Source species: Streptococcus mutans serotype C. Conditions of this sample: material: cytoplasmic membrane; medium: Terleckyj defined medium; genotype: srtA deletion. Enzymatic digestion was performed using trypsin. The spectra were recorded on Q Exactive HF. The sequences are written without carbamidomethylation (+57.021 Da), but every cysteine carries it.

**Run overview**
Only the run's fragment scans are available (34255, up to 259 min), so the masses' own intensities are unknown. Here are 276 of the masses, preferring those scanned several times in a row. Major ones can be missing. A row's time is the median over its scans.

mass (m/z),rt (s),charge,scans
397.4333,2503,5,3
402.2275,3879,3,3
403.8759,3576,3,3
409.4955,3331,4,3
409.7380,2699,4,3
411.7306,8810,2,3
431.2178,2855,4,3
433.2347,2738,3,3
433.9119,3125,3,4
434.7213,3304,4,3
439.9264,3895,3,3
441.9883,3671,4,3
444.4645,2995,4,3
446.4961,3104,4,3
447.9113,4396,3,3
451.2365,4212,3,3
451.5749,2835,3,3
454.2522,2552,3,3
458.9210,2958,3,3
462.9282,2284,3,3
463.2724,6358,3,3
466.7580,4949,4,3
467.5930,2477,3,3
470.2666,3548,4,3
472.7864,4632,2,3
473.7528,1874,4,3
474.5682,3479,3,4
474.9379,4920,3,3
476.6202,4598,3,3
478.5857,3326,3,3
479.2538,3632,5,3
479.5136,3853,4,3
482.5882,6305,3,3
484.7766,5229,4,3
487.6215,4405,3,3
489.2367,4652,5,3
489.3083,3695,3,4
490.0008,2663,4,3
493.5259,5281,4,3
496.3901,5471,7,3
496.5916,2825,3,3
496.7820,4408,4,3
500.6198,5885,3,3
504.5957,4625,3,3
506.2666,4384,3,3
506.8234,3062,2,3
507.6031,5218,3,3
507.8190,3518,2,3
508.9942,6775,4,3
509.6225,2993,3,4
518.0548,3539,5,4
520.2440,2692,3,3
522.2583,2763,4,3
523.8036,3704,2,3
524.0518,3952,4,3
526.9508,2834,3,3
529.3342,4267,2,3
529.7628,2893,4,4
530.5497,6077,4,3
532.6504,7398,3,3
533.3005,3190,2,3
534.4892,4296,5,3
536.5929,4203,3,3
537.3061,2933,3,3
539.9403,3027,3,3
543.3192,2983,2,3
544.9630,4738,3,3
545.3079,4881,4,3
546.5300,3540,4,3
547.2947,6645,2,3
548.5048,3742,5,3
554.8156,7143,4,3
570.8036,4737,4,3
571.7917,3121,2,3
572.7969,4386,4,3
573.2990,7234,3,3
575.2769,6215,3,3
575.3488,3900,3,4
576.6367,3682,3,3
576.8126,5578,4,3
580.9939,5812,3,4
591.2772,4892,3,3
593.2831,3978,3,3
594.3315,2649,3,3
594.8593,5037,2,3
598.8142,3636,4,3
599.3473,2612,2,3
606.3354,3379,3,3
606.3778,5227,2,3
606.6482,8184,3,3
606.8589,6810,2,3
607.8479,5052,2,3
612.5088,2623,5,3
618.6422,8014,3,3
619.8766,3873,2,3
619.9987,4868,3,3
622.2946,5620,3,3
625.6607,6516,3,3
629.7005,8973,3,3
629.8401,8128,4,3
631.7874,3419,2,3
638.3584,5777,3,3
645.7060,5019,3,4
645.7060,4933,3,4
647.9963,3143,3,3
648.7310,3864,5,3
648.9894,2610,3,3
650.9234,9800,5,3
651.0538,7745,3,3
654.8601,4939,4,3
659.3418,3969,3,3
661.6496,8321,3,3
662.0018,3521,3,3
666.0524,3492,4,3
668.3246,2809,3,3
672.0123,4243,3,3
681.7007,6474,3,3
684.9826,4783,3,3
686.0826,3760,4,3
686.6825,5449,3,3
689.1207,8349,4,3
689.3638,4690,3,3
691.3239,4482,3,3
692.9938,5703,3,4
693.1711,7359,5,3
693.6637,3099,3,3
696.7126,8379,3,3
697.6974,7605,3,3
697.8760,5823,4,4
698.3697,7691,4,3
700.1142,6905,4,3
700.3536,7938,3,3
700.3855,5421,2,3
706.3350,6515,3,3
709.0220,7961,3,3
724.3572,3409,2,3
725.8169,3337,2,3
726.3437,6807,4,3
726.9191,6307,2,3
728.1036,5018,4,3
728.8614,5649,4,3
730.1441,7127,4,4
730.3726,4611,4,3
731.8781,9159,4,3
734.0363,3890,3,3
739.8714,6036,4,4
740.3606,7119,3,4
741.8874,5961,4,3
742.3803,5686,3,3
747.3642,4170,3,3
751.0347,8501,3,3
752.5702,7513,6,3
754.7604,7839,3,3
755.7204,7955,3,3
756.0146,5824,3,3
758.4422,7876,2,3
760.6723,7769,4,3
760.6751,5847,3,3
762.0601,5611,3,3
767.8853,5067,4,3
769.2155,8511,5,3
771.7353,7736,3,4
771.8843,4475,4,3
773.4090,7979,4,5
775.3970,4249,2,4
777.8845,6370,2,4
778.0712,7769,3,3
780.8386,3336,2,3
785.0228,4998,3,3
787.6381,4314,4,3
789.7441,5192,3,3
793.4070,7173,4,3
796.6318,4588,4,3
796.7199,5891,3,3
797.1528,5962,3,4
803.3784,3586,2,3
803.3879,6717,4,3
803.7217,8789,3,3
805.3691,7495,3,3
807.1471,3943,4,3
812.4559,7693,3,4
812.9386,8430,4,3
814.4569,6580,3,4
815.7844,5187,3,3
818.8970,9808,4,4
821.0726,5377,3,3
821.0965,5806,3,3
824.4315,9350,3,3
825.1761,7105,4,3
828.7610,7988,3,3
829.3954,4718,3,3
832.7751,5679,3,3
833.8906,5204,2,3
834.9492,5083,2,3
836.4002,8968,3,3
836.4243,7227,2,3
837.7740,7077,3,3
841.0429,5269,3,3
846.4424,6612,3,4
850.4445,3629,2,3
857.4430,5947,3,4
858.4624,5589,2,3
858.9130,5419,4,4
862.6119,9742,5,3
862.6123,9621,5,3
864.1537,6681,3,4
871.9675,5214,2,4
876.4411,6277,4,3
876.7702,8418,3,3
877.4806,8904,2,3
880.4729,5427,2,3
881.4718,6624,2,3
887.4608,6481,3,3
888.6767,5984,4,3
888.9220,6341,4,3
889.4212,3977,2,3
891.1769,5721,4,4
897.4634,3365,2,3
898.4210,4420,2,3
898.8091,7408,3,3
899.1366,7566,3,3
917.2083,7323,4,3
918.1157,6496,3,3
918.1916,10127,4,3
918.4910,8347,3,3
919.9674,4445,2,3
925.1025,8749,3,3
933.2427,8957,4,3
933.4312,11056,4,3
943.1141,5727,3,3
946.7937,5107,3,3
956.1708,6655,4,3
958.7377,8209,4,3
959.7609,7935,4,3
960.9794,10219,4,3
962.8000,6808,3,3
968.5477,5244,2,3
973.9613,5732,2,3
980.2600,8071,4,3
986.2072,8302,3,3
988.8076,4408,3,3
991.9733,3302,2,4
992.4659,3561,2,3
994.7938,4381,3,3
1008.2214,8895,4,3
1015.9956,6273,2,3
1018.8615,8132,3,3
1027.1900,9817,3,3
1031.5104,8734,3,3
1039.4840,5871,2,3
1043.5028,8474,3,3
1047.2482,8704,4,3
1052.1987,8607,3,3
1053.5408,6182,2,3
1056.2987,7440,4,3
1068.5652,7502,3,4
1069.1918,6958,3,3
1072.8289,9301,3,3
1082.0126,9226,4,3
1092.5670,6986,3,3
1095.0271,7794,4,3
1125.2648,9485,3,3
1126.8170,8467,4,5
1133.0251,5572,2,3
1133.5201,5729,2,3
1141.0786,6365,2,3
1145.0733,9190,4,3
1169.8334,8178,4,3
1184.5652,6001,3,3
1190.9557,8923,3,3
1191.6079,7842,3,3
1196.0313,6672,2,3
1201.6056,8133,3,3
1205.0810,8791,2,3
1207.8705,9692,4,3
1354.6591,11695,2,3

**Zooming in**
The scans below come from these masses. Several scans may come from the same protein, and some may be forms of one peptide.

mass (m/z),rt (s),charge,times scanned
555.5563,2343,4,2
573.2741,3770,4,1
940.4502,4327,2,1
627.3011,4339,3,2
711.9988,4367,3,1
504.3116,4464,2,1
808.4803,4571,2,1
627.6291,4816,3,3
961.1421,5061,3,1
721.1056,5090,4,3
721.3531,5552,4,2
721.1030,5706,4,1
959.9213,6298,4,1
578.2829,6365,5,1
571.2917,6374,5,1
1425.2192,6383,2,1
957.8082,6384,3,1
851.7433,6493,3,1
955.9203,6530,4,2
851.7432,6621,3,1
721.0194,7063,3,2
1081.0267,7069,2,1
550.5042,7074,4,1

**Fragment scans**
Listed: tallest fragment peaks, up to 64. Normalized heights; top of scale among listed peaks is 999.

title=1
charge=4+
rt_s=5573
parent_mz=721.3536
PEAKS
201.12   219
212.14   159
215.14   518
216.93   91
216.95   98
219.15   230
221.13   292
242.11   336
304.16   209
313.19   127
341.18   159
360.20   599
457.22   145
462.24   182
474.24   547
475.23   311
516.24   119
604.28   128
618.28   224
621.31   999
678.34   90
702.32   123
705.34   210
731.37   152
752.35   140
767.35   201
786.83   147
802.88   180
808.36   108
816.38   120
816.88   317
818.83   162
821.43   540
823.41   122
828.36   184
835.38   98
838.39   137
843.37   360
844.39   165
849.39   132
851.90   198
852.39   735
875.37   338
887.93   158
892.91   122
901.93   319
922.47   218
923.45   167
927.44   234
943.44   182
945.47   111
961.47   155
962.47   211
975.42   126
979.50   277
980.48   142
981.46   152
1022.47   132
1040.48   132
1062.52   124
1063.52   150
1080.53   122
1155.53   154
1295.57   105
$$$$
Likeliest peptide: NSKGEWFLFDHN[Deamidated]GVAVTGTVTFNGQR - very likely, 90%
From: Glucosyltransferase-SI (gtfC, P13470)
Fragment matches: 201.12 is internal VT | 360.20 is y3 | 457.22 is y4-NH3 | 462.24 is internal VTFN | 474.24 is y4 | 516.24 is b5 | 604.28 is y5-NH3 | 621.31 is y5 | 702.32 is b6 | 705.34 is y6-NH3 | 767.35 is b13^2 | 808.36 is b14-NH3^2 | 816.88 is b14^2 | 821.43 is y7 | 849.39 is b7 | 852.39 is b15^2 | 901.93 is b16^2 | 922.47 is y8 | 923.45 is y25^3 | 943.44 is b17-H2O^2 | 961.47 is y9-H2O | 962.47 is b8 | 979.50 is y9 | 1063.52 is y10-NH3

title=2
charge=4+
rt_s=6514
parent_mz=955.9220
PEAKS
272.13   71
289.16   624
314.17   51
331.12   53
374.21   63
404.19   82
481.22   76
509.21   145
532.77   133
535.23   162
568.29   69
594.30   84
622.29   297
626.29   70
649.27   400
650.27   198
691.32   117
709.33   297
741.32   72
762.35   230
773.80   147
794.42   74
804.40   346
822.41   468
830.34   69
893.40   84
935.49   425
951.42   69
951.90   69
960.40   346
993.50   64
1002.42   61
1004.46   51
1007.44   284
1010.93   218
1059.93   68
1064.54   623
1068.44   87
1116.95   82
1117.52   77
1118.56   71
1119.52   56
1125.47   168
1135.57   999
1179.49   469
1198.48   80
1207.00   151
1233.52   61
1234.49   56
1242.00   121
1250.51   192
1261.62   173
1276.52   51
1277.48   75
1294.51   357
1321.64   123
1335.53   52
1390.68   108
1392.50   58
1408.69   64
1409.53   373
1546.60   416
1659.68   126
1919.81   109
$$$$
Likeliest peptide: AANDHLSILEAWSYNDTPYLHDDGDNMINMDNR - near certain, 99%
From: Glucosyltransferase-SI (gtfC, P13470)
Fragment matches: 272.13 is y2-NH3 | 289.16 is y2 | 314.17 is internal LEA | 331.12 is internal NDT | 374.21 is internal PYL | 404.19 is y3 | 481.22 is a5 | 509.21 is b5 | 532.77 is b10^2 | 535.23 is y4 | 568.29 is b11^2 | 594.30 is a6 | 622.29 is b6 | 626.29 is internal PYLHD | 649.27 is y5 | 691.32 is b7-H2O | 709.33 is b7 | 741.32 is internal PYLHDD | 762.35 is y6 | 773.80 is y13^2 | 794.42 is a8 | 804.40 is b8-H2O | 822.41 is b8 | 830.34 is y14^2 | 893.40 is y7 | 935.49 is b9 | 951.90 is y16-NH3^2 | 960.40 is y16^2 | 1002.42 is y17-NH3^2 | 1007.44 is y8 | 1010.93 is y17^2 | 1059.93 is y18-NH3^2 | 1064.54 is b10 | 1068.44 is y18^2 | 1116.95 is y19-NH3^2 | 1125.47 is y19^2 | 1135.57 is b11 | 1179.49 is y10 | 1198.48 is y20-NH3^2 | 1207.00 is y20^2 | 1242.00 is y21-NH3^2 | 1250.51 is y21^2 | 1277.48 is y11-NH3 | 1294.51 is y11 | 1321.64 is b12 | 1390.68 is b13-H2O | 1408.69 is b13 | 1409.53 is y12 | 1546.60 is y13 | 1659.68 is y14 | 1919.81 is y16

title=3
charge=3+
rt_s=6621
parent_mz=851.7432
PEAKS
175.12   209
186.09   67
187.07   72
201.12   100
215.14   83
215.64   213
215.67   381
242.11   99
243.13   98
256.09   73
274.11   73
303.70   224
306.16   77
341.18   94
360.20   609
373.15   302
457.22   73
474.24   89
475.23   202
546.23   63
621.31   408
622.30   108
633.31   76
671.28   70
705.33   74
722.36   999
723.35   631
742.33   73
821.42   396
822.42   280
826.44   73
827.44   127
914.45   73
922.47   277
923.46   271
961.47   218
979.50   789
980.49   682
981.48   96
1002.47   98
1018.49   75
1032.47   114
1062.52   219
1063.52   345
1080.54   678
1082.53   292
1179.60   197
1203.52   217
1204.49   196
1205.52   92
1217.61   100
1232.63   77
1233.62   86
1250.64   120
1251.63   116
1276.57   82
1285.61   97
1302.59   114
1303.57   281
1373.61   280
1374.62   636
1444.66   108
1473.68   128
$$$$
Against scan 1, the neutral mass is about 329.18 Da lighter. Recurring here: that scan's y3, y4, y5, y7, y8 and y9. Shifted by that mass: scan 1's b6 to 373.15 (b3 here), b8 to 633.31 (b5 here).
Likeliest peptide: GEWFLFDHN[Deamidated]GVAVTGTVTFNGQR - very likely, 85%
From: Glucosyltransferase-SI (gtfC, P13470)
Fragment matches: 175.12 is y1 | 186.09 is internal GQ | 187.07 is b2 | 201.12 is internal VT | 360.20 is y3 | 373.15 is b3 | 457.22 is y4-NH3 | 474.24 is y4 | 621.31 is y5 | 633.31 is b5 | 705.33 is y6-NH3 | 722.36 is y6 | 821.42 is y7 | 922.47 is y8 | 961.47 is y9-H2O | 979.50 is y9 | 1032.47 is b8 | 1062.52 is y10-H2O | 1063.52 is y10-NH3 | 1080.54 is y10 | 1082.53 is y20-NH3^2 | 1179.60 is y11 | 1204.49 is b10 | 1232.63 is y12-H2O | 1233.62 is y12-NH3 | 1250.64 is y12 | 1303.57 is b11 | 1374.62 is b12 | 1473.68 is b13

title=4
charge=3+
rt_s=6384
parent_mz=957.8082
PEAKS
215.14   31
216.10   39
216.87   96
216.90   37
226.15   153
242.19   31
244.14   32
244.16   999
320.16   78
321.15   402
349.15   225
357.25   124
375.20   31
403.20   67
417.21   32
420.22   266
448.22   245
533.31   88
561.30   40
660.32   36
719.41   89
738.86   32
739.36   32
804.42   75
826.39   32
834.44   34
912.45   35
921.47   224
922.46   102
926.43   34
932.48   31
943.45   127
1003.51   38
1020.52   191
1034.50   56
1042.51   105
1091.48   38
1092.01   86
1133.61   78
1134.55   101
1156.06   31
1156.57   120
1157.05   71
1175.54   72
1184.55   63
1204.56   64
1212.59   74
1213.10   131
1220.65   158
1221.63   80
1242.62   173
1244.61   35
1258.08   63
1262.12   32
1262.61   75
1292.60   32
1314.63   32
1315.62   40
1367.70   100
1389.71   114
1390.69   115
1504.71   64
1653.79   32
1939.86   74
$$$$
Likeliest peptide: unassigned

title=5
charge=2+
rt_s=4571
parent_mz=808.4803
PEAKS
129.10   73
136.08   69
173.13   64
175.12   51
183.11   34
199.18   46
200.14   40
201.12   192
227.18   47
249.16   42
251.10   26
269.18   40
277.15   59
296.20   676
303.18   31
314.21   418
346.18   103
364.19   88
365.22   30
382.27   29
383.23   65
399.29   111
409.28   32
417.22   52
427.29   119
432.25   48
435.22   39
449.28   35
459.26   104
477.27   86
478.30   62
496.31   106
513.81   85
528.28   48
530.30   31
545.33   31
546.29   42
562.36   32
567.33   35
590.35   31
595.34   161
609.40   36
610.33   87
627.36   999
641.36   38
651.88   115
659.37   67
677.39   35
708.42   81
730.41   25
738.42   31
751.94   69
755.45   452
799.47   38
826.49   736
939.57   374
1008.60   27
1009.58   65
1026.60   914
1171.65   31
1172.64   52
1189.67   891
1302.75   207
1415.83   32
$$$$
Likeliest peptide: LSLLYSLAKPLNQR - near certain, 99%
From: Glucosyltransferase-SI (gtfC, P13470)
Fragment matches: 136.08 is immonium Y | 173.13 is a2 | 175.12 is y1 | 183.11 is b2-H2O | 199.18 is internal LL-CO | 200.14 is internal AK | 201.12 is b2 | 227.18 is internal LL | 249.16 is internal LY-CO | 251.10 is internal YS | 277.15 is internal LY | 296.20 is b3-H2O | 303.18 is y2 | 314.21 is b3 | 346.18 is internal LYS-H2O | 364.19 is internal LYS | 399.29 is a4 | 409.28 is b4-H2O | 417.22 is y3 | 427.29 is b4 | 435.22 is internal YSLA | 477.27 is internal SLLY | 513.81 is y9^2 | 530.30 is y4 | 562.36 is a5 | 590.35 is b5 | 595.34 is y10^2 | 610.33 is y5-NH3 | 627.36 is y5 | 651.88 is y11^2 | 659.37 is b6-H2O | 677.39 is b6 | 708.42 is y12^2 | 738.42 is y6-NH3 | 751.94 is y13^2 | 755.45 is y6 | 799.47 is parent-H2O^2 | 826.49 is y7 | 939.57 is y8 | 1008.60 is y9-H2O | 1009.58 is y9-NH3 | 1026.60 is y9 | 1171.65 is y10-H2O | 1172.64 is y10-NH3 | 1189.67 is y10 | 1302.75 is y11 | 1415.83 is y12

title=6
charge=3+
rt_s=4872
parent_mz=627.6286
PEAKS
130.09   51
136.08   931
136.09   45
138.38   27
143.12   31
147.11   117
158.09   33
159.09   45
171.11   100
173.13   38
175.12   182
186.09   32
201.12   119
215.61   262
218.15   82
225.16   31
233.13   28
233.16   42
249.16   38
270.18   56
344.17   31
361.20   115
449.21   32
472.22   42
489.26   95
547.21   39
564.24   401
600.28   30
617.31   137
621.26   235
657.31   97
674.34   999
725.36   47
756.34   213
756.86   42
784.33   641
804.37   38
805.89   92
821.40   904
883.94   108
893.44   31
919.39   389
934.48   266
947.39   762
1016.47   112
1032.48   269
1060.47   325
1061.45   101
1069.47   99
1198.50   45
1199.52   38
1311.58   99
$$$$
Likeliest peptide: RYEN[Deamidated]GYYLFGQQWR - very likely, 90%
From: Glucosyltransferase-SI (gtfC, P13470)
Fragment matches: 136.08 is immonium Y | 158.09 is y1-NH3 | 159.09 is immonium W | 175.12 is y1 | 186.09 is internal GQ | 344.17 is y2-NH3 | 361.20 is y2 | 449.21 is b3 | 472.22 is y3-NH3 | 489.26 is y3 | 547.21 is b4-NH3 | 564.24 is b4 | 617.31 is y4 | 621.26 is b5 | 657.31 is y5-NH3 | 674.34 is y5 | 784.33 is b6 | 821.40 is y6 | 919.39 is a7 | 934.48 is y7 | 947.39 is b7 | 1032.48 is a8 | 1060.47 is b8

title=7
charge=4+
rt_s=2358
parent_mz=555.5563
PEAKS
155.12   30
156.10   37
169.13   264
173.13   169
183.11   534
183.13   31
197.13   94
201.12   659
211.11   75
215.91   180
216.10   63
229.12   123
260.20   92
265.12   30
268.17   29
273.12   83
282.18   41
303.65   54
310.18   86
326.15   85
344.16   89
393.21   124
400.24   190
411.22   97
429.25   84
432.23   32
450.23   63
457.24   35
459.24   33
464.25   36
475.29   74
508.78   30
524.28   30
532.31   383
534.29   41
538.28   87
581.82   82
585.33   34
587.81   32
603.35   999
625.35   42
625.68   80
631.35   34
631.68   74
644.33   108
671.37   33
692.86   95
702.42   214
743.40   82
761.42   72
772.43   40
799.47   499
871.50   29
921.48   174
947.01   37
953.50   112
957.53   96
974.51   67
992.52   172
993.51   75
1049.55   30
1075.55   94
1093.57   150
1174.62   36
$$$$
Likeliest peptide: EVVTATRVDKYGTPVAGSQIK - very likely, 90%
From: Glucosyltransferase-SI (gtfC, P13470)
Fragment matches: 169.13 is internal PV-CO | 197.13 is internal PV | 201.12 is a2 | 211.11 is b2-H2O | 216.10 is internal SQ | 229.12 is b2 | 260.20 is y2 | 268.17 is internal PVA | 273.12 is internal GSQ | 310.18 is b3-H2O | 344.16 is internal AGSQ | 400.24 is y8^2 | 411.22 is b4-H2O | 450.23 is internal KYGT | 475.29 is y4 | 532.31 is y5 | 585.33 is y6-H2O | 603.35 is y6 | 631.35 is y18^3 | 631.68 is y18^3 M+1 | 702.42 is y7 | 799.47 is y8 | 953.50 is b9-H2O | 957.53 is y10

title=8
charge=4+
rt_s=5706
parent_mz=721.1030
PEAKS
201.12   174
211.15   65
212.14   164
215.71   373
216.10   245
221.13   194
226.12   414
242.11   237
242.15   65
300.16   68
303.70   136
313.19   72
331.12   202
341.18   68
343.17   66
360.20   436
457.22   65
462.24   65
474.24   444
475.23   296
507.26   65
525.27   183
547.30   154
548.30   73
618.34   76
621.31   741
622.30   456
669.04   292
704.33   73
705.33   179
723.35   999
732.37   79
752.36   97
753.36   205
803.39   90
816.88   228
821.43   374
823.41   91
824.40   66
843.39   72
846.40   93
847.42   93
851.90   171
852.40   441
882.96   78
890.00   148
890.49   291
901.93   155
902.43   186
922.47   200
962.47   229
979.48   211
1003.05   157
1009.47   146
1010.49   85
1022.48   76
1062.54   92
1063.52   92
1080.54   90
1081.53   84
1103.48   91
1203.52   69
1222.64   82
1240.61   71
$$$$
Relative to scan 1, the neutral mass is about 1.00 Da lighter. Shared peaks include that scan's b8, y3, y4, y5, y7 and y8. Moved by the same mass, divided by the ion's charge: that scan's b15^2 to 851.90.
Likeliest peptide: NSKGEWFLFDHNGVAVTGTVTFNGQR - very likely, 90%
From: Glucosyltransferase-SI (gtfC, P13470)
Fragment matches: 360.20 is y3 | 457.22 is y4-NH3 | 462.24 is internal VTFN | 474.24 is y4 | 621.31 is y5 | 705.33 is y6-NH3 | 803.39 is b22^3 | 821.43 is y7 | 843.39 is b15-NH3^2 | 851.90 is b15^2 | 922.47 is y8 | 962.47 is b8 | 1022.48 is b19-NH3^2 | 1062.54 is y10-H2O | 1063.52 is y10-NH3 | 1080.54 is y10 | 1081.53 is y20-H2O^2

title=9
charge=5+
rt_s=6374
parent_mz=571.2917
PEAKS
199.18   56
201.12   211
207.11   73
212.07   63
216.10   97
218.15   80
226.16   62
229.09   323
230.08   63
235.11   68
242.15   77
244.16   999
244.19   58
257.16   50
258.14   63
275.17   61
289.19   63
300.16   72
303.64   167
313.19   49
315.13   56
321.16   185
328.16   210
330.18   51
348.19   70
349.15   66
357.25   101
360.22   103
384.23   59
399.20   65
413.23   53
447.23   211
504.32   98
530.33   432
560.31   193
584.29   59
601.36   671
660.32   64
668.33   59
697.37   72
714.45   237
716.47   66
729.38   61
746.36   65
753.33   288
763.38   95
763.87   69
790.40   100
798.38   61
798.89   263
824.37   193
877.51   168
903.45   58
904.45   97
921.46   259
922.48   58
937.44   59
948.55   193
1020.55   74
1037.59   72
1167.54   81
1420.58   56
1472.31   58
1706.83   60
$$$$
Likeliest peptide: GAGYVLKDQATNTYFSLVSDNTFLPK with an M+3 precursor - toss-up, 45% or GAGYVLKDQATN[Deamidated]TYFSLVSDNTFLPK with an M+2 precursor - long shot, 35% or GAGYVLKDQ[Deamidated]ATNTYFSLVSDNTFLPK with an M+2 precursor - long shot, 5%
The extra dalton could be deamidation or an isotope peak.
From: Glucosyltransferase-SI (gtfC, P13470)
Fragment matches under the best match: 226.16 is y2-H2O | 244.16 is y2 | 315.13 is internal DQA | 321.16 is a4 | 330.18 is internal FSL-H2O | 348.19 is internal FSL | 349.15 is b4 | 357.25 is y3 | 504.32 is y4 | 660.32 is b13^2 | 903.45 is y8-H2O | 904.45 is y8-NH3 | 921.46 is y8

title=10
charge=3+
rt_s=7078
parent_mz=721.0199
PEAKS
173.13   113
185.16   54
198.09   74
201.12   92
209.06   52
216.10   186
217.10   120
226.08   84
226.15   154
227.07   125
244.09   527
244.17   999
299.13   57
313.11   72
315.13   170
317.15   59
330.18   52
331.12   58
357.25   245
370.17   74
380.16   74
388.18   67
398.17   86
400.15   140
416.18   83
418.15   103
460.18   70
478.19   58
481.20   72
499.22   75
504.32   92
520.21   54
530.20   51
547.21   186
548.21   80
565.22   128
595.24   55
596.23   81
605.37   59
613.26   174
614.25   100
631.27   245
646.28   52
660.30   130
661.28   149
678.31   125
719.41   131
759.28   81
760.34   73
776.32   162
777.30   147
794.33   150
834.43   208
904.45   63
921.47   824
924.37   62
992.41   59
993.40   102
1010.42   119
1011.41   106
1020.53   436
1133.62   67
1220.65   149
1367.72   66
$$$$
Likeliest peptide: DQATNTYFSLVSDNTFLPK - near certain, 99%
From: Glucosyltransferase-SI (gtfC, P13470)
Fragment matches: 173.13 is internal SL-CO | 201.12 is internal SL | 216.10 is a2 | 226.08 is b2-H2O | 226.15 is y2-H2O | 227.07 is b2-NH3 | 244.09 is b2 | 244.17 is y2 | 299.13 is internal TNT-H2O | 313.11 is internal DNT-H2O | 315.13 is b3 | 317.15 is internal TNT | 331.12 is internal DNT | 357.25 is y3 | 388.18 is a4 | 398.17 is b4-H2O | 416.18 is b4 | 418.15 is internal SDNT | 478.19 is internal DNTF | 499.22 is internal TYFS | 504.32 is y4 | 605.37 is y5 | 613.26 is b6-H2O | 614.25 is b6-NH3 | 631.27 is b6 | 719.41 is y6 | 776.32 is b7-H2O | 777.30 is b7-NH3 | 794.33 is b7 | 834.43 is y7 | 904.45 is y8-NH3 | 921.47 is y8 | 924.37 is b8-NH3 | 1010.42 is b9-H2O | 1011.41 is b9-NH3 | 1020.53 is y9 | 1133.62 is y10 | 1220.65 is y11 | 1367.72 is y12

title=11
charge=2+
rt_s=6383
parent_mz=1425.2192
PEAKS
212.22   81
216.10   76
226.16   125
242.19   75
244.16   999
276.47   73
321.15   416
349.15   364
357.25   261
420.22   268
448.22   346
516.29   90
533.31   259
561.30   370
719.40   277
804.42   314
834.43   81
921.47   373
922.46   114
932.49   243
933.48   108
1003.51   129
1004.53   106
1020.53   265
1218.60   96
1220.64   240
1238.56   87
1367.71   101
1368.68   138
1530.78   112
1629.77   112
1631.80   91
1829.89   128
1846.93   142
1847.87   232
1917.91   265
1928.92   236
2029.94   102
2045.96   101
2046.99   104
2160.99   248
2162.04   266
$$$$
Compared with scan 10, this peptide measures about 688.39 Da heavier. The peaks in common include scan 10's y2, y3, y6, y7, y8, y9, y11 and y12. Moved by the same mass: scan 10's b2 to 932.49 (b9 here), b3 to 1003.51 (b10 here).
Likeliest peptide: GAGYVLKDQATNTYFSLVSDNTFLPK - near certain, 99%
From: Glucosyltransferase-SI (gtfC, P13470)
Fragment matches: 216.10 is internal TN | 226.16 is y2-H2O | 242.19 is internal LK | 244.16 is y2 | 321.15 is a4 | 349.15 is b4 | 357.25 is y3 | 420.22 is a5 | 448.22 is b5 | 533.31 is a6 | 561.30 is b6 | 719.40 is y6 | 804.42 is b8 | 834.43 is y7 | 921.47 is y8 | 932.49 is b9 | 1003.51 is b10 | 1020.53 is y9 | 1218.60 is b12 | 1220.64 is y11 | 1238.56 is b23-NH3^2 | 1367.71 is y12 | 1530.78 is y13 | 1629.77 is b15 | 1631.80 is y14 | 1829.89 is b17 | 1846.93 is y16 | 1917.91 is y17

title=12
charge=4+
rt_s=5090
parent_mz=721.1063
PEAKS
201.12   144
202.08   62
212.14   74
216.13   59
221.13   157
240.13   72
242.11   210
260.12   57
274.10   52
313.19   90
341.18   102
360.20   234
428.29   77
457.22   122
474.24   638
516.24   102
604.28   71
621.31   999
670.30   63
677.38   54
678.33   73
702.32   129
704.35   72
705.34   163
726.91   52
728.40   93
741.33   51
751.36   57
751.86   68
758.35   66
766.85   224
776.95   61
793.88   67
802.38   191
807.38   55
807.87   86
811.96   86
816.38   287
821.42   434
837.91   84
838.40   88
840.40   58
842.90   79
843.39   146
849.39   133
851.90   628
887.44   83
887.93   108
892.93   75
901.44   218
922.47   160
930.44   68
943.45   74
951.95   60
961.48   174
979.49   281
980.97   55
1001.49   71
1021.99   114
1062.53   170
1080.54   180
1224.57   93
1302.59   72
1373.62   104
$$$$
The same precursor as scan 8, but 10 min earlier. Recurring here: scan 8's b15^2, y3, y4, y5, y7, y8 and y10.
Likeliest peptide: NSKGEWFLFDHNGVAVTGTVTFNGQR - near certain, 99%
From: Glucosyltransferase-SI (gtfC, P13470)
Fragment matches: 201.12 is internal VT | 202.08 is b2 | 216.13 is internal SK | 242.11 is internal TGT-H2O | 260.12 is internal TGT | 360.20 is y3 | 457.22 is y4-NH3 | 474.24 is y4 | 516.24 is b5 | 604.28 is y5-NH3 | 621.31 is y5 | 702.32 is b6 | 704.35 is y6-H2O | 766.85 is b13^2 | 807.38 is b14-H2O^2 | 807.87 is b14-NH3^2 | 816.38 is b14^2 | 821.42 is y7 | 842.90 is b15-H2O^2 | 843.39 is b15-NH3^2 | 849.39 is b7 | 851.90 is b15^2 | 892.93 is b16-NH3^2 | 901.44 is b16^2 | 922.47 is y8 | 943.45 is b17-NH3^2 | 951.95 is b17^2 | 961.48 is y9-H2O | 979.49 is y9 | 1021.99 is b19-H2O^2 | 1062.53 is y10-H2O | 1080.54 is y10 | 1224.57 is b10

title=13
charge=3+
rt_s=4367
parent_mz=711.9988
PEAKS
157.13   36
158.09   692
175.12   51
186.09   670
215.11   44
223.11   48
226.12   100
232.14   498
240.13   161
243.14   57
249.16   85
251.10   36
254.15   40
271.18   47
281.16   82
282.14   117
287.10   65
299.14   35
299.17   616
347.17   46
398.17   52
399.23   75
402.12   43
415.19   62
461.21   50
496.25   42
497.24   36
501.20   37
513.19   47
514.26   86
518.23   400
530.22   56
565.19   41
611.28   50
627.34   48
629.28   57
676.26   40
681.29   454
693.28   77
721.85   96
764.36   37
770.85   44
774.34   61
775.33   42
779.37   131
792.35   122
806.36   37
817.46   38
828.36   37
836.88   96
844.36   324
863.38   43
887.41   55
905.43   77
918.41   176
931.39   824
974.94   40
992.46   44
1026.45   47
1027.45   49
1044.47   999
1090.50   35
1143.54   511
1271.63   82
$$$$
Likeliest peptide: NAIYDN[Deamidated]GNKVLSYYGNDGR - near certain, 98%
From: Glucosyltransferase-SI (gtfC, P13470)
Fragment matches: 158.09 is a2 | 175.12 is y1 | 186.09 is b2 | 215.11 is y2-NH3 | 223.11 is internal SY-CO | 232.14 is y2 | 243.14 is internal NK | 251.10 is internal SY | 271.18 is a3 | 281.16 is b3-H2O | 282.14 is b3-NH3 | 287.10 is internal N[Deamidated]GN | 299.17 is b3 | 347.17 is y3 | 399.23 is internal GNKV | 402.12 is internal DN[Deamidated]GN | 415.19 is internal N[Deamidated]GNK | 461.21 is y4 | 501.20 is y5-NH3 | 518.23 is y5 | 681.29 is y6 | 721.85 is y13^2 | 770.85 is y14-NH3^2 | 779.37 is y14^2 | 828.36 is y15-NH3^2 | 836.88 is y15^2 | 844.36 is y7 | 918.41 is y16^2 | 931.39 is y8 | 974.94 is y17^2 | 1026.45 is y9-H2O | 1027.45 is y9-NH3 | 1044.47 is y9 | 1090.50 is b10 | 1143.54 is y10 | 1271.63 is y11

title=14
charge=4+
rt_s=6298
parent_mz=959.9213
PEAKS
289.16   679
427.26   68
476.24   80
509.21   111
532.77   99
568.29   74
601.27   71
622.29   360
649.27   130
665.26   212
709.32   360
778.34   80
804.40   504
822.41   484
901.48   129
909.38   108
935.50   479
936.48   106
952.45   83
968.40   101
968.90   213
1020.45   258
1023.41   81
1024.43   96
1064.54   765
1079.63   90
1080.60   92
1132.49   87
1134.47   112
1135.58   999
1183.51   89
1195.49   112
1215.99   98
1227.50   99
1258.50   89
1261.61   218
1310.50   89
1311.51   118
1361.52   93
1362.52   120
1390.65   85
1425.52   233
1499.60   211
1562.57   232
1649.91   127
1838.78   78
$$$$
Relative to scan 2, this peptide measures about 16.00 Da heavier. Shared peaks include that scan's b7, b8, b9, b10, b10^2, b11, b11^2 and y2. Shifted by that mass: that scan's y5 to 665.26, y6 to 778.34, y7 to 909.38, y10 to 1195.49, y11 to 1310.50.
Likeliest peptide: AANDHLSILEAWSYNDTPYLHDDGDNMINM[Oxidation]DNR - toss-up, 60% or AANDHLSILEAWSYNDTPYLHDDGDNM[Oxidation]INMDNR - long shot, 35%
Too few site-determining ions to place the modification firmly.
From: Glucosyltransferase-SI (gtfC, P13470)
Fragment matches under the best match: 289.16 is y2 | 509.21 is b5 | 532.77 is b10^2 | 568.29 is b11^2 | 601.27 is y5-CH4SO | 622.29 is b6 | 665.26 is y5 | 709.32 is b7 | 778.34 is y6 | 804.40 is b8-H2O | 822.41 is b8 | 909.38 is y7 | 935.50 is b9 | 968.40 is y16^2 | 968.90 is y16^2 M+1 | 1020.45 is b27^3 | 1064.54 is b10 | 1135.58 is b11 | 1183.51 is b31^3 | 1195.49 is y10 | 1258.50 is y21^2 | 1310.50 is y11 | 1311.51 is y11 M+1 | 1390.65 is b13-H2O | 1425.52 is y12 | 1499.60 is y25-NH3^2 | 1562.57 is y13 | 1838.78 is y31-H2O^2

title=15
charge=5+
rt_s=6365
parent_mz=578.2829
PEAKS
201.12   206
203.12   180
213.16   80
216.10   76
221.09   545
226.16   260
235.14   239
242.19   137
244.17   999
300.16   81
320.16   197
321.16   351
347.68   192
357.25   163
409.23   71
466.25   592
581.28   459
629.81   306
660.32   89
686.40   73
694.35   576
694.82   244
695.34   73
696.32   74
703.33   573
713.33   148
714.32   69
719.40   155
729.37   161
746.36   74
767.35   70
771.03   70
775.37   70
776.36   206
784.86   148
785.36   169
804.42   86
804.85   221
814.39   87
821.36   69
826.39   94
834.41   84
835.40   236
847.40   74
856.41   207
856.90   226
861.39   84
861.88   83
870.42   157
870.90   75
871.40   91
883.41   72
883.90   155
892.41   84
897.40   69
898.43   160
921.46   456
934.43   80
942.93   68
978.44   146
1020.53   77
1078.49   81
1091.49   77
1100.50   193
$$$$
Likeliest peptide: not identified

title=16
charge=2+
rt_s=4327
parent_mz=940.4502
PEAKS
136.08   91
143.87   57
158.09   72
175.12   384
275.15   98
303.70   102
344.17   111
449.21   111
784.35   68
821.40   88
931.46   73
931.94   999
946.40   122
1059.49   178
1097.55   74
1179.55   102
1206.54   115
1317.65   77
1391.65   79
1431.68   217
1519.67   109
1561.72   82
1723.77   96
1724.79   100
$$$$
Against scan 6, the neutral mass is about 0.98 Da lighter. Shared peaks include scan 6's b3, y1 and y6. Moved by the same mass: scan 6's b7 to 946.40, b8 to 1059.49.
Likeliest peptide: RYENGYYLFGQQWR - near certain, 99%
From: Glucosyltransferase-SI (gtfC, P13470)
Fragment matches: 136.08 is immonium Y | 158.09 is y1-NH3 | 175.12 is y1 | 344.17 is y2-NH3 | 449.21 is b3 | 821.40 is y6 | 931.46 is parent-H2O^2 | 931.94 is parent-NH3^2 | 946.40 is b7 | 1059.49 is b8 | 1097.55 is y8 | 1206.54 is b9 | 1317.65 is y10 | 1391.65 is b11 | 1431.68 is y11 | 1519.67 is b12 | 1723.77 is y13

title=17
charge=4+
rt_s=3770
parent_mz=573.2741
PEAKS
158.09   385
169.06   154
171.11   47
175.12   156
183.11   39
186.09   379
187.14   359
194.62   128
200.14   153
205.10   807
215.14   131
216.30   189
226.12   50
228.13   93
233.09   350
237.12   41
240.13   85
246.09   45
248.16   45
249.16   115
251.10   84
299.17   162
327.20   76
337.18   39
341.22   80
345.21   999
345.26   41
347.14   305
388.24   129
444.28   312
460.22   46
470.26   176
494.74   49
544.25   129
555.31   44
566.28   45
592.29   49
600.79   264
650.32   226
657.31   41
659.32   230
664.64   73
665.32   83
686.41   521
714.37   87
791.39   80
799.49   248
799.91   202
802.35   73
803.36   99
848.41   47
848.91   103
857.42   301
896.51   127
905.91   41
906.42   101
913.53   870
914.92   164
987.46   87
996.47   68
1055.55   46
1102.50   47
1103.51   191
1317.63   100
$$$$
Against scan 13, this peptide measures about 156.09 Da heavier. Shared peaks include that scan's b2, b3 and y1. Shifted by that mass, divided by the ion's charge: that scan's y2 to 388.24 (y3 here), y13^2 to 799.91 (y14^2 here), y14^2 to 857.42 (y15^2 here), y15^2 to 914.92 (y16^2 here), y16^2 to 996.47 (y17^2 here).
Likeliest peptide: NAIYDN[Deamidated]GNKVLSYYGNDGRR - near certain, 98%
From: Glucosyltransferase-SI (gtfC, P13470)
Fragment matches: 158.09 is a2 | 169.06 is b2-NH3 | 175.12 is y1 | 186.09 is b2 | 194.62 is y3^2 | 299.17 is b3 | 388.24 is y3 | 544.25 is y9^2 | 600.79 is y10^2 | 650.32 is y11^2 | 657.31 is y6-NH3 | 664.64 is y17^3 | 714.37 is y12^2 | 791.39 is y14-NH3^2 | 799.91 is y14^2 | 848.41 is y15-H2O^2 | 848.91 is y15-NH3^2 | 857.42 is y15^2 | 905.91 is y16-H2O^2 | 906.42 is y16-NH3^2 | 914.92 is y16^2 | 987.46 is y17-H2O^2 | 996.47 is y17^2

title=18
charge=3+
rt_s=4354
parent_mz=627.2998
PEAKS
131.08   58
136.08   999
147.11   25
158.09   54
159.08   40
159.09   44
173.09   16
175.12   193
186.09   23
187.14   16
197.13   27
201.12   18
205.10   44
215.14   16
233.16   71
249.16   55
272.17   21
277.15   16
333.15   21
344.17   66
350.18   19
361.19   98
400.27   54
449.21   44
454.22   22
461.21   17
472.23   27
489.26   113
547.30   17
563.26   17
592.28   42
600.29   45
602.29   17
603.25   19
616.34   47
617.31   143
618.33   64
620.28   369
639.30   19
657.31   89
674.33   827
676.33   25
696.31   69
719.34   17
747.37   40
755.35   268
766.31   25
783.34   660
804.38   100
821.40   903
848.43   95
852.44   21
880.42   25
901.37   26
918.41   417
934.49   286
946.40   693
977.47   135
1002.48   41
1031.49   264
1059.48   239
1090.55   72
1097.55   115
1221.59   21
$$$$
The same neutral mass as scan 16, at another charge and at about the same time. Shared peaks include scan 16's b3, b7, b8, y1, y6 and y8.
Likeliest peptide: RYENGYYLFGQQWR - near certain, 99%
From: Glucosyltransferase-SI (gtfC, P13470)
Fragment matches: 136.08 is immonium Y | 158.09 is y1-NH3 | 159.09 is immonium W | 175.12 is y1 | 186.09 is internal GQ | 205.10 is internal FG | 249.16 is internal YL-CO | 277.15 is internal YL | 333.15 is internal FGQ | 344.17 is y2-NH3 | 361.19 is y2 | 449.21 is b3 | 461.21 is internal FGQQ | 472.23 is y3-NH3 | 489.26 is y3 | 563.26 is b4 | 592.28 is a5 | 600.29 is y4-NH3 | 603.25 is b5-NH3 | 617.31 is y4 | 620.28 is b5 | 657.31 is y5-NH3 | 674.33 is y5 | 755.35 is a6 | 766.31 is b6-NH3 | 783.34 is b6 | 804.38 is y6-NH3 | 821.40 is y6 | 918.41 is a7 | 934.49 is y7 | 946.40 is b7 | 1031.49 is a8 | 1059.48 is b8 | 1097.55 is y8

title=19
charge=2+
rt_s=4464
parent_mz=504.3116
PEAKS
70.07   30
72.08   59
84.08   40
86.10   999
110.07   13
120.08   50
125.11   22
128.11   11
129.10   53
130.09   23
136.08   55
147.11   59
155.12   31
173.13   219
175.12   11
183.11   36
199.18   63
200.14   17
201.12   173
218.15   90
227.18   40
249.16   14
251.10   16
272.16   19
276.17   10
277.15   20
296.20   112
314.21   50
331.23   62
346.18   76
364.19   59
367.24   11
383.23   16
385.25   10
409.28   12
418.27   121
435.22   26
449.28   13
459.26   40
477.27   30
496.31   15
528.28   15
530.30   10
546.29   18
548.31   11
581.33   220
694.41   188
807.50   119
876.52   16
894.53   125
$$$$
Against scan 5, the neutral mass is about 608.34 Da lighter. Shared peaks include scan 5's b2 and b3. Shifted by that mass: scan 5's y6 to 147.11 (y1 here), y7 to 218.15 (y2 here), y8 to 331.23 (y3 here), y9 to 418.27 (y4 here), y10 to 581.33 (y5 here).
Likeliest peptide: LSLLYSLAK - near certain, 99%
From: Glucosyltransferase-SI (gtfC, P13470)
Fragment matches: 84.08 is immonium K-NH3 | 86.10 is immonium L/I | 129.10 is y1-H2O | 130.09 is y1-NH3 | 136.08 is immonium Y | 147.11 is y1 | 173.13 is a2 | 183.11 is b2-H2O | 199.18 is internal LL-CO | 200.14 is y2-H2O | 201.12 is b2 | 218.15 is y2 | 227.18 is internal LL | 249.16 is internal LY-CO | 251.10 is internal YS | 272.16 is internal SLA | 277.15 is internal LY | 296.20 is b3-H2O | 314.21 is b3 | 331.23 is y3 | 346.18 is internal LYS-H2O | 364.19 is internal LYS | 409.28 is b4-H2O | 418.27 is y4 | 435.22 is internal YSLA | 477.27 is internal SLLY | 581.33 is y5 | 694.41 is y6 | 807.50 is y7 | 876.52 is y8-H2O | 894.53 is y8

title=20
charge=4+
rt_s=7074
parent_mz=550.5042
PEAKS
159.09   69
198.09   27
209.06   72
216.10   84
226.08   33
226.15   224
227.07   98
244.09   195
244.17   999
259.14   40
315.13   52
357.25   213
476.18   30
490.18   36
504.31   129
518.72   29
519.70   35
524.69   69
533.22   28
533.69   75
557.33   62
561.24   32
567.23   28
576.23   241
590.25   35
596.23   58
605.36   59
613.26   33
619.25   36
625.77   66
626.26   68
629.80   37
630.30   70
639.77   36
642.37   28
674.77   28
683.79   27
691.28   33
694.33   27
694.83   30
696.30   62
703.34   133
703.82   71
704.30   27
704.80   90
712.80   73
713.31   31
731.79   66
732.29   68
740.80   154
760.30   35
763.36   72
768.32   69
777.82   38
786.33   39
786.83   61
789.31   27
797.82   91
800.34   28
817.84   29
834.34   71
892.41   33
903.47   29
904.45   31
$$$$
Relative to scan 10, this peptide measures about 37.95 Da heavier. The peaks in common include that scan's b2, b3, y2, y3, y4 and y5.
Likeliest peptide: DQATNTYFSLVSDNTFLPK plus a calcium ion in place of two protons (+37.947 Da), site not determined - very likely, 90%
From: Glucosyltransferase-SI (gtfC, P13470)
Fragment matches: 216.10 is a2 | 226.08 is b2-H2O | 226.15 is y2-H2O | 227.07 is b2-NH3 | 244.09 is b2 | 244.17 is y2 | 315.13 is b3 | 357.25 is y3 | 504.31 is y4 | 605.36 is y5 | 613.26 is b6-H2O | 629.80 is y11^2 | 694.33 is y12-H2O^2 | 694.83 is y12-NH3^2 | 703.34 is y12^2 | 892.41 is y15^2

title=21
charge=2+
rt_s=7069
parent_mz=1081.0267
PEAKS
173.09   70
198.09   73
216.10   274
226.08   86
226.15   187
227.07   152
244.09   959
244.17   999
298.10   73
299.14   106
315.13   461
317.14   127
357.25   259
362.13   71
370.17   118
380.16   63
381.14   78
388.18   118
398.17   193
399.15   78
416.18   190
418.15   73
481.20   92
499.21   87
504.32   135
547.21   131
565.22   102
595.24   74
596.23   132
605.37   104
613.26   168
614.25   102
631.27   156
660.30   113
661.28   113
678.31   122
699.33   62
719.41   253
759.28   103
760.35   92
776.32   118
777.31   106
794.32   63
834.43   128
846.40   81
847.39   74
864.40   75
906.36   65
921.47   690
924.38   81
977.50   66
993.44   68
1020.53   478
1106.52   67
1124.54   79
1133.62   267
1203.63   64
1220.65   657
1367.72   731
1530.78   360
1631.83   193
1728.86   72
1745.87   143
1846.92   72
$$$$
The same neutral mass as scan 10, in a different charge state and at about the same time. Recurring here: scan 10's y5, y6, y7, y8, y9, y10, y11 and y12.
Likeliest peptide: DQATNTYFSLVSDNTFLPK - near certain, 99%
From: Glucosyltransferase-SI (gtfC, P13470)
Fragment matches: 173.09 is internal AT | 216.10 is a2 | 226.08 is b2-H2O | 226.15 is y2-H2O | 227.07 is b2-NH3 | 244.09 is b2 | 244.17 is y2 | 298.10 is b3-NH3 | 299.14 is internal TNT-H2O | 315.13 is b3 | 317.14 is internal TNT | 357.25 is y3 | 388.18 is a4 | 398.17 is b4-H2O | 399.15 is b4-NH3 | 416.18 is b4 | 418.15 is internal SDNT | 504.32 is y4 | 605.37 is y5 | 613.26 is b6-H2O | 631.27 is b6 | 719.41 is y6 | 776.32 is b7-H2O | 777.31 is b7-NH3 | 794.32 is b7 | 834.43 is y7 | 921.47 is y8 | 924.38 is b8-NH3 | 1020.53 is y9 | 1133.62 is y10 | 1203.63 is y11-NH3 | 1220.65 is y11 | 1367.72 is y12 | 1530.78 is y13 | 1631.83 is y14 | 1728.86 is y15-NH3 | 1745.87 is y15 | 1846.92 is y16

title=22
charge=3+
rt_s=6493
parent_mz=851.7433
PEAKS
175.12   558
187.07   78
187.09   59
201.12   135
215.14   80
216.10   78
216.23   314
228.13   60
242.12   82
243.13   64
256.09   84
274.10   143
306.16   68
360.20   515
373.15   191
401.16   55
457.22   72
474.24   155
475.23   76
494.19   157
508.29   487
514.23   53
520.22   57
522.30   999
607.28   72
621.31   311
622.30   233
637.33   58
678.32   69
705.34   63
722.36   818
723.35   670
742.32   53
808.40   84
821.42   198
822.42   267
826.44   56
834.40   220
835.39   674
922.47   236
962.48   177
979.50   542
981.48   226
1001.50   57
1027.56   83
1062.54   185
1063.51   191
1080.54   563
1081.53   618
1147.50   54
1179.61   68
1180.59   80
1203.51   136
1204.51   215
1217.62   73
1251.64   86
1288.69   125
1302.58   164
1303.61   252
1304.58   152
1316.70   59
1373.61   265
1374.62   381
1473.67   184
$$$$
Same precursor as scan 3, but 2 min earlier. Shared peaks include scan 3's y4, y5, y6, y7, y8, y9, y10 and y11.
Likeliest peptide: GEWFLFDHN[Deamidated]GVAVTGTVTFNGQR - likely, 65%
From: Glucosyltransferase-SI (gtfC, P13470), if the peptide is right
Fragment matches: 175.12 is y1 | 187.07 is b2 | 201.12 is internal VT | 228.13 is internal GVA | 360.20 is y3 | 373.15 is b3 | 457.22 is y4-NH3 | 474.24 is y4 | 520.22 is b4 | 621.31 is y5 | 705.34 is y6-NH3 | 722.36 is y6 | 821.42 is y7 | 922.47 is y8 | 962.48 is y9-NH3 | 979.50 is y9 | 1062.54 is y10-H2O | 1063.51 is y10-NH3 | 1080.54 is y10 | 1081.53 is y10 M+1 | 1147.50 is b9 | 1179.61 is y11 | 1204.51 is b10 | 1374.62 is b12 | 1473.67 is b13

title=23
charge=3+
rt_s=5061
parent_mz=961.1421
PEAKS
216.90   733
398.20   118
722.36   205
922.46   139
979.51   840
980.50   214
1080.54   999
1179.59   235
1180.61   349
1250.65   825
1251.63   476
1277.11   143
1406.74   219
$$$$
Same neutral mass as scan 12, in a different charge state and at about the same time. The peaks in common include scan 12's y8, y9 and y10.
Likeliest peptide: NSKGEWFLFDHNGVAVTGTVTFNGQR - toss-up, 60%
From: Glucosyltransferase-SI (gtfC, P13470), if the peptide is right
Fragment matches: 722.36 is y6 | 922.46 is y8 | 979.51 is y9 | 1080.54 is y10 | 1250.65 is y12 | 1406.74 is y14

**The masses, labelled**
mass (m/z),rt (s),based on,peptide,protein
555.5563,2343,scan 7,EVVTATRVDKYGTPVAGSQIK,gtfC
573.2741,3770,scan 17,NAIYDN[Deamidated]GNKVLSYYGNDGRR,gtfC
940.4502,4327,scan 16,RYENGYYLFGQQWR,gtfC
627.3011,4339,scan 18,RYENGYYLFGQQWR,gtfC
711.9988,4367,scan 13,NAIYDN[Deamidated]GNKVLSYYGNDGR,gtfC
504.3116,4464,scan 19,LSLLYSLAK,gtfC
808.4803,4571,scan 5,LSLLYSLAKPLNQR,gtfC
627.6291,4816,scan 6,RYEN[Deamidated]GYYLFGQQWR,gtfC
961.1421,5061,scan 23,NSKGEWFLFDHNGVAVTGTVTFNGQR (uncertain),"gtfC, if the peptide is right"
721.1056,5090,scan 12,NSKGEWFLFDHNGVAVTGTVTFNGQR,gtfC
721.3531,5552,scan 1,NSKGEWFLFDHN[Deamidated]GVAVTGTVTFNGQR,gtfC
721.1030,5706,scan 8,NSKGEWFLFDHNGVAVTGTVTFNGQR,gtfC
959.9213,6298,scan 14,AANDHLSILEAWSYNDTPYLHDDGDNMINM[Oxidation]DNR (site uncertain),gtfC
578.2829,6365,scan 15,not assigned,-
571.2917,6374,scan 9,GAGYVLKDQATNTYFSLVSDNTFLPK with an M+3 precursor (uncertain),gtfC
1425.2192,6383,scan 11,GAGYVLKDQATNTYFSLVSDNTFLPK,gtfC
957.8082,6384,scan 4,not assigned,-
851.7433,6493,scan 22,GEWFLFDHN[Deamidated]GVAVTGTVTFNGQR (uncertain),"gtfC, if the peptide is right"
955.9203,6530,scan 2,AANDHLSILEAWSYNDTPYLHDDGDNMINMDNR,gtfC
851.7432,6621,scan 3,GEWFLFDHN[Deamidated]GVAVTGTVTFNGQR,gtfC
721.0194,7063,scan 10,DQATNTYFSLVSDNTFLPK,gtfC
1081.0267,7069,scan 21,DQATNTYFSLVSDNTFLPK,gtfC
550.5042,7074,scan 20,"DQATNTYFSLVSDNTFLPK plus a calcium ion in place of two protons (+37.947 Da), site not determined",gtfC

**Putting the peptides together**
- Scans 1, 2, 3, 5, 6, 7, 8, 9, 10, 11, 12, 13, 14, 16, 17, 18, 19, 20 and 21: 11 peptides of Glucosyltransferase-SI (gtfC, P13470). These scans cover residues 506-538, 541-554, 968-988, 1057-1082, 1158-1190 and 1248-1273 of its 1455 residues. Scans 22 and 23 may belong here too.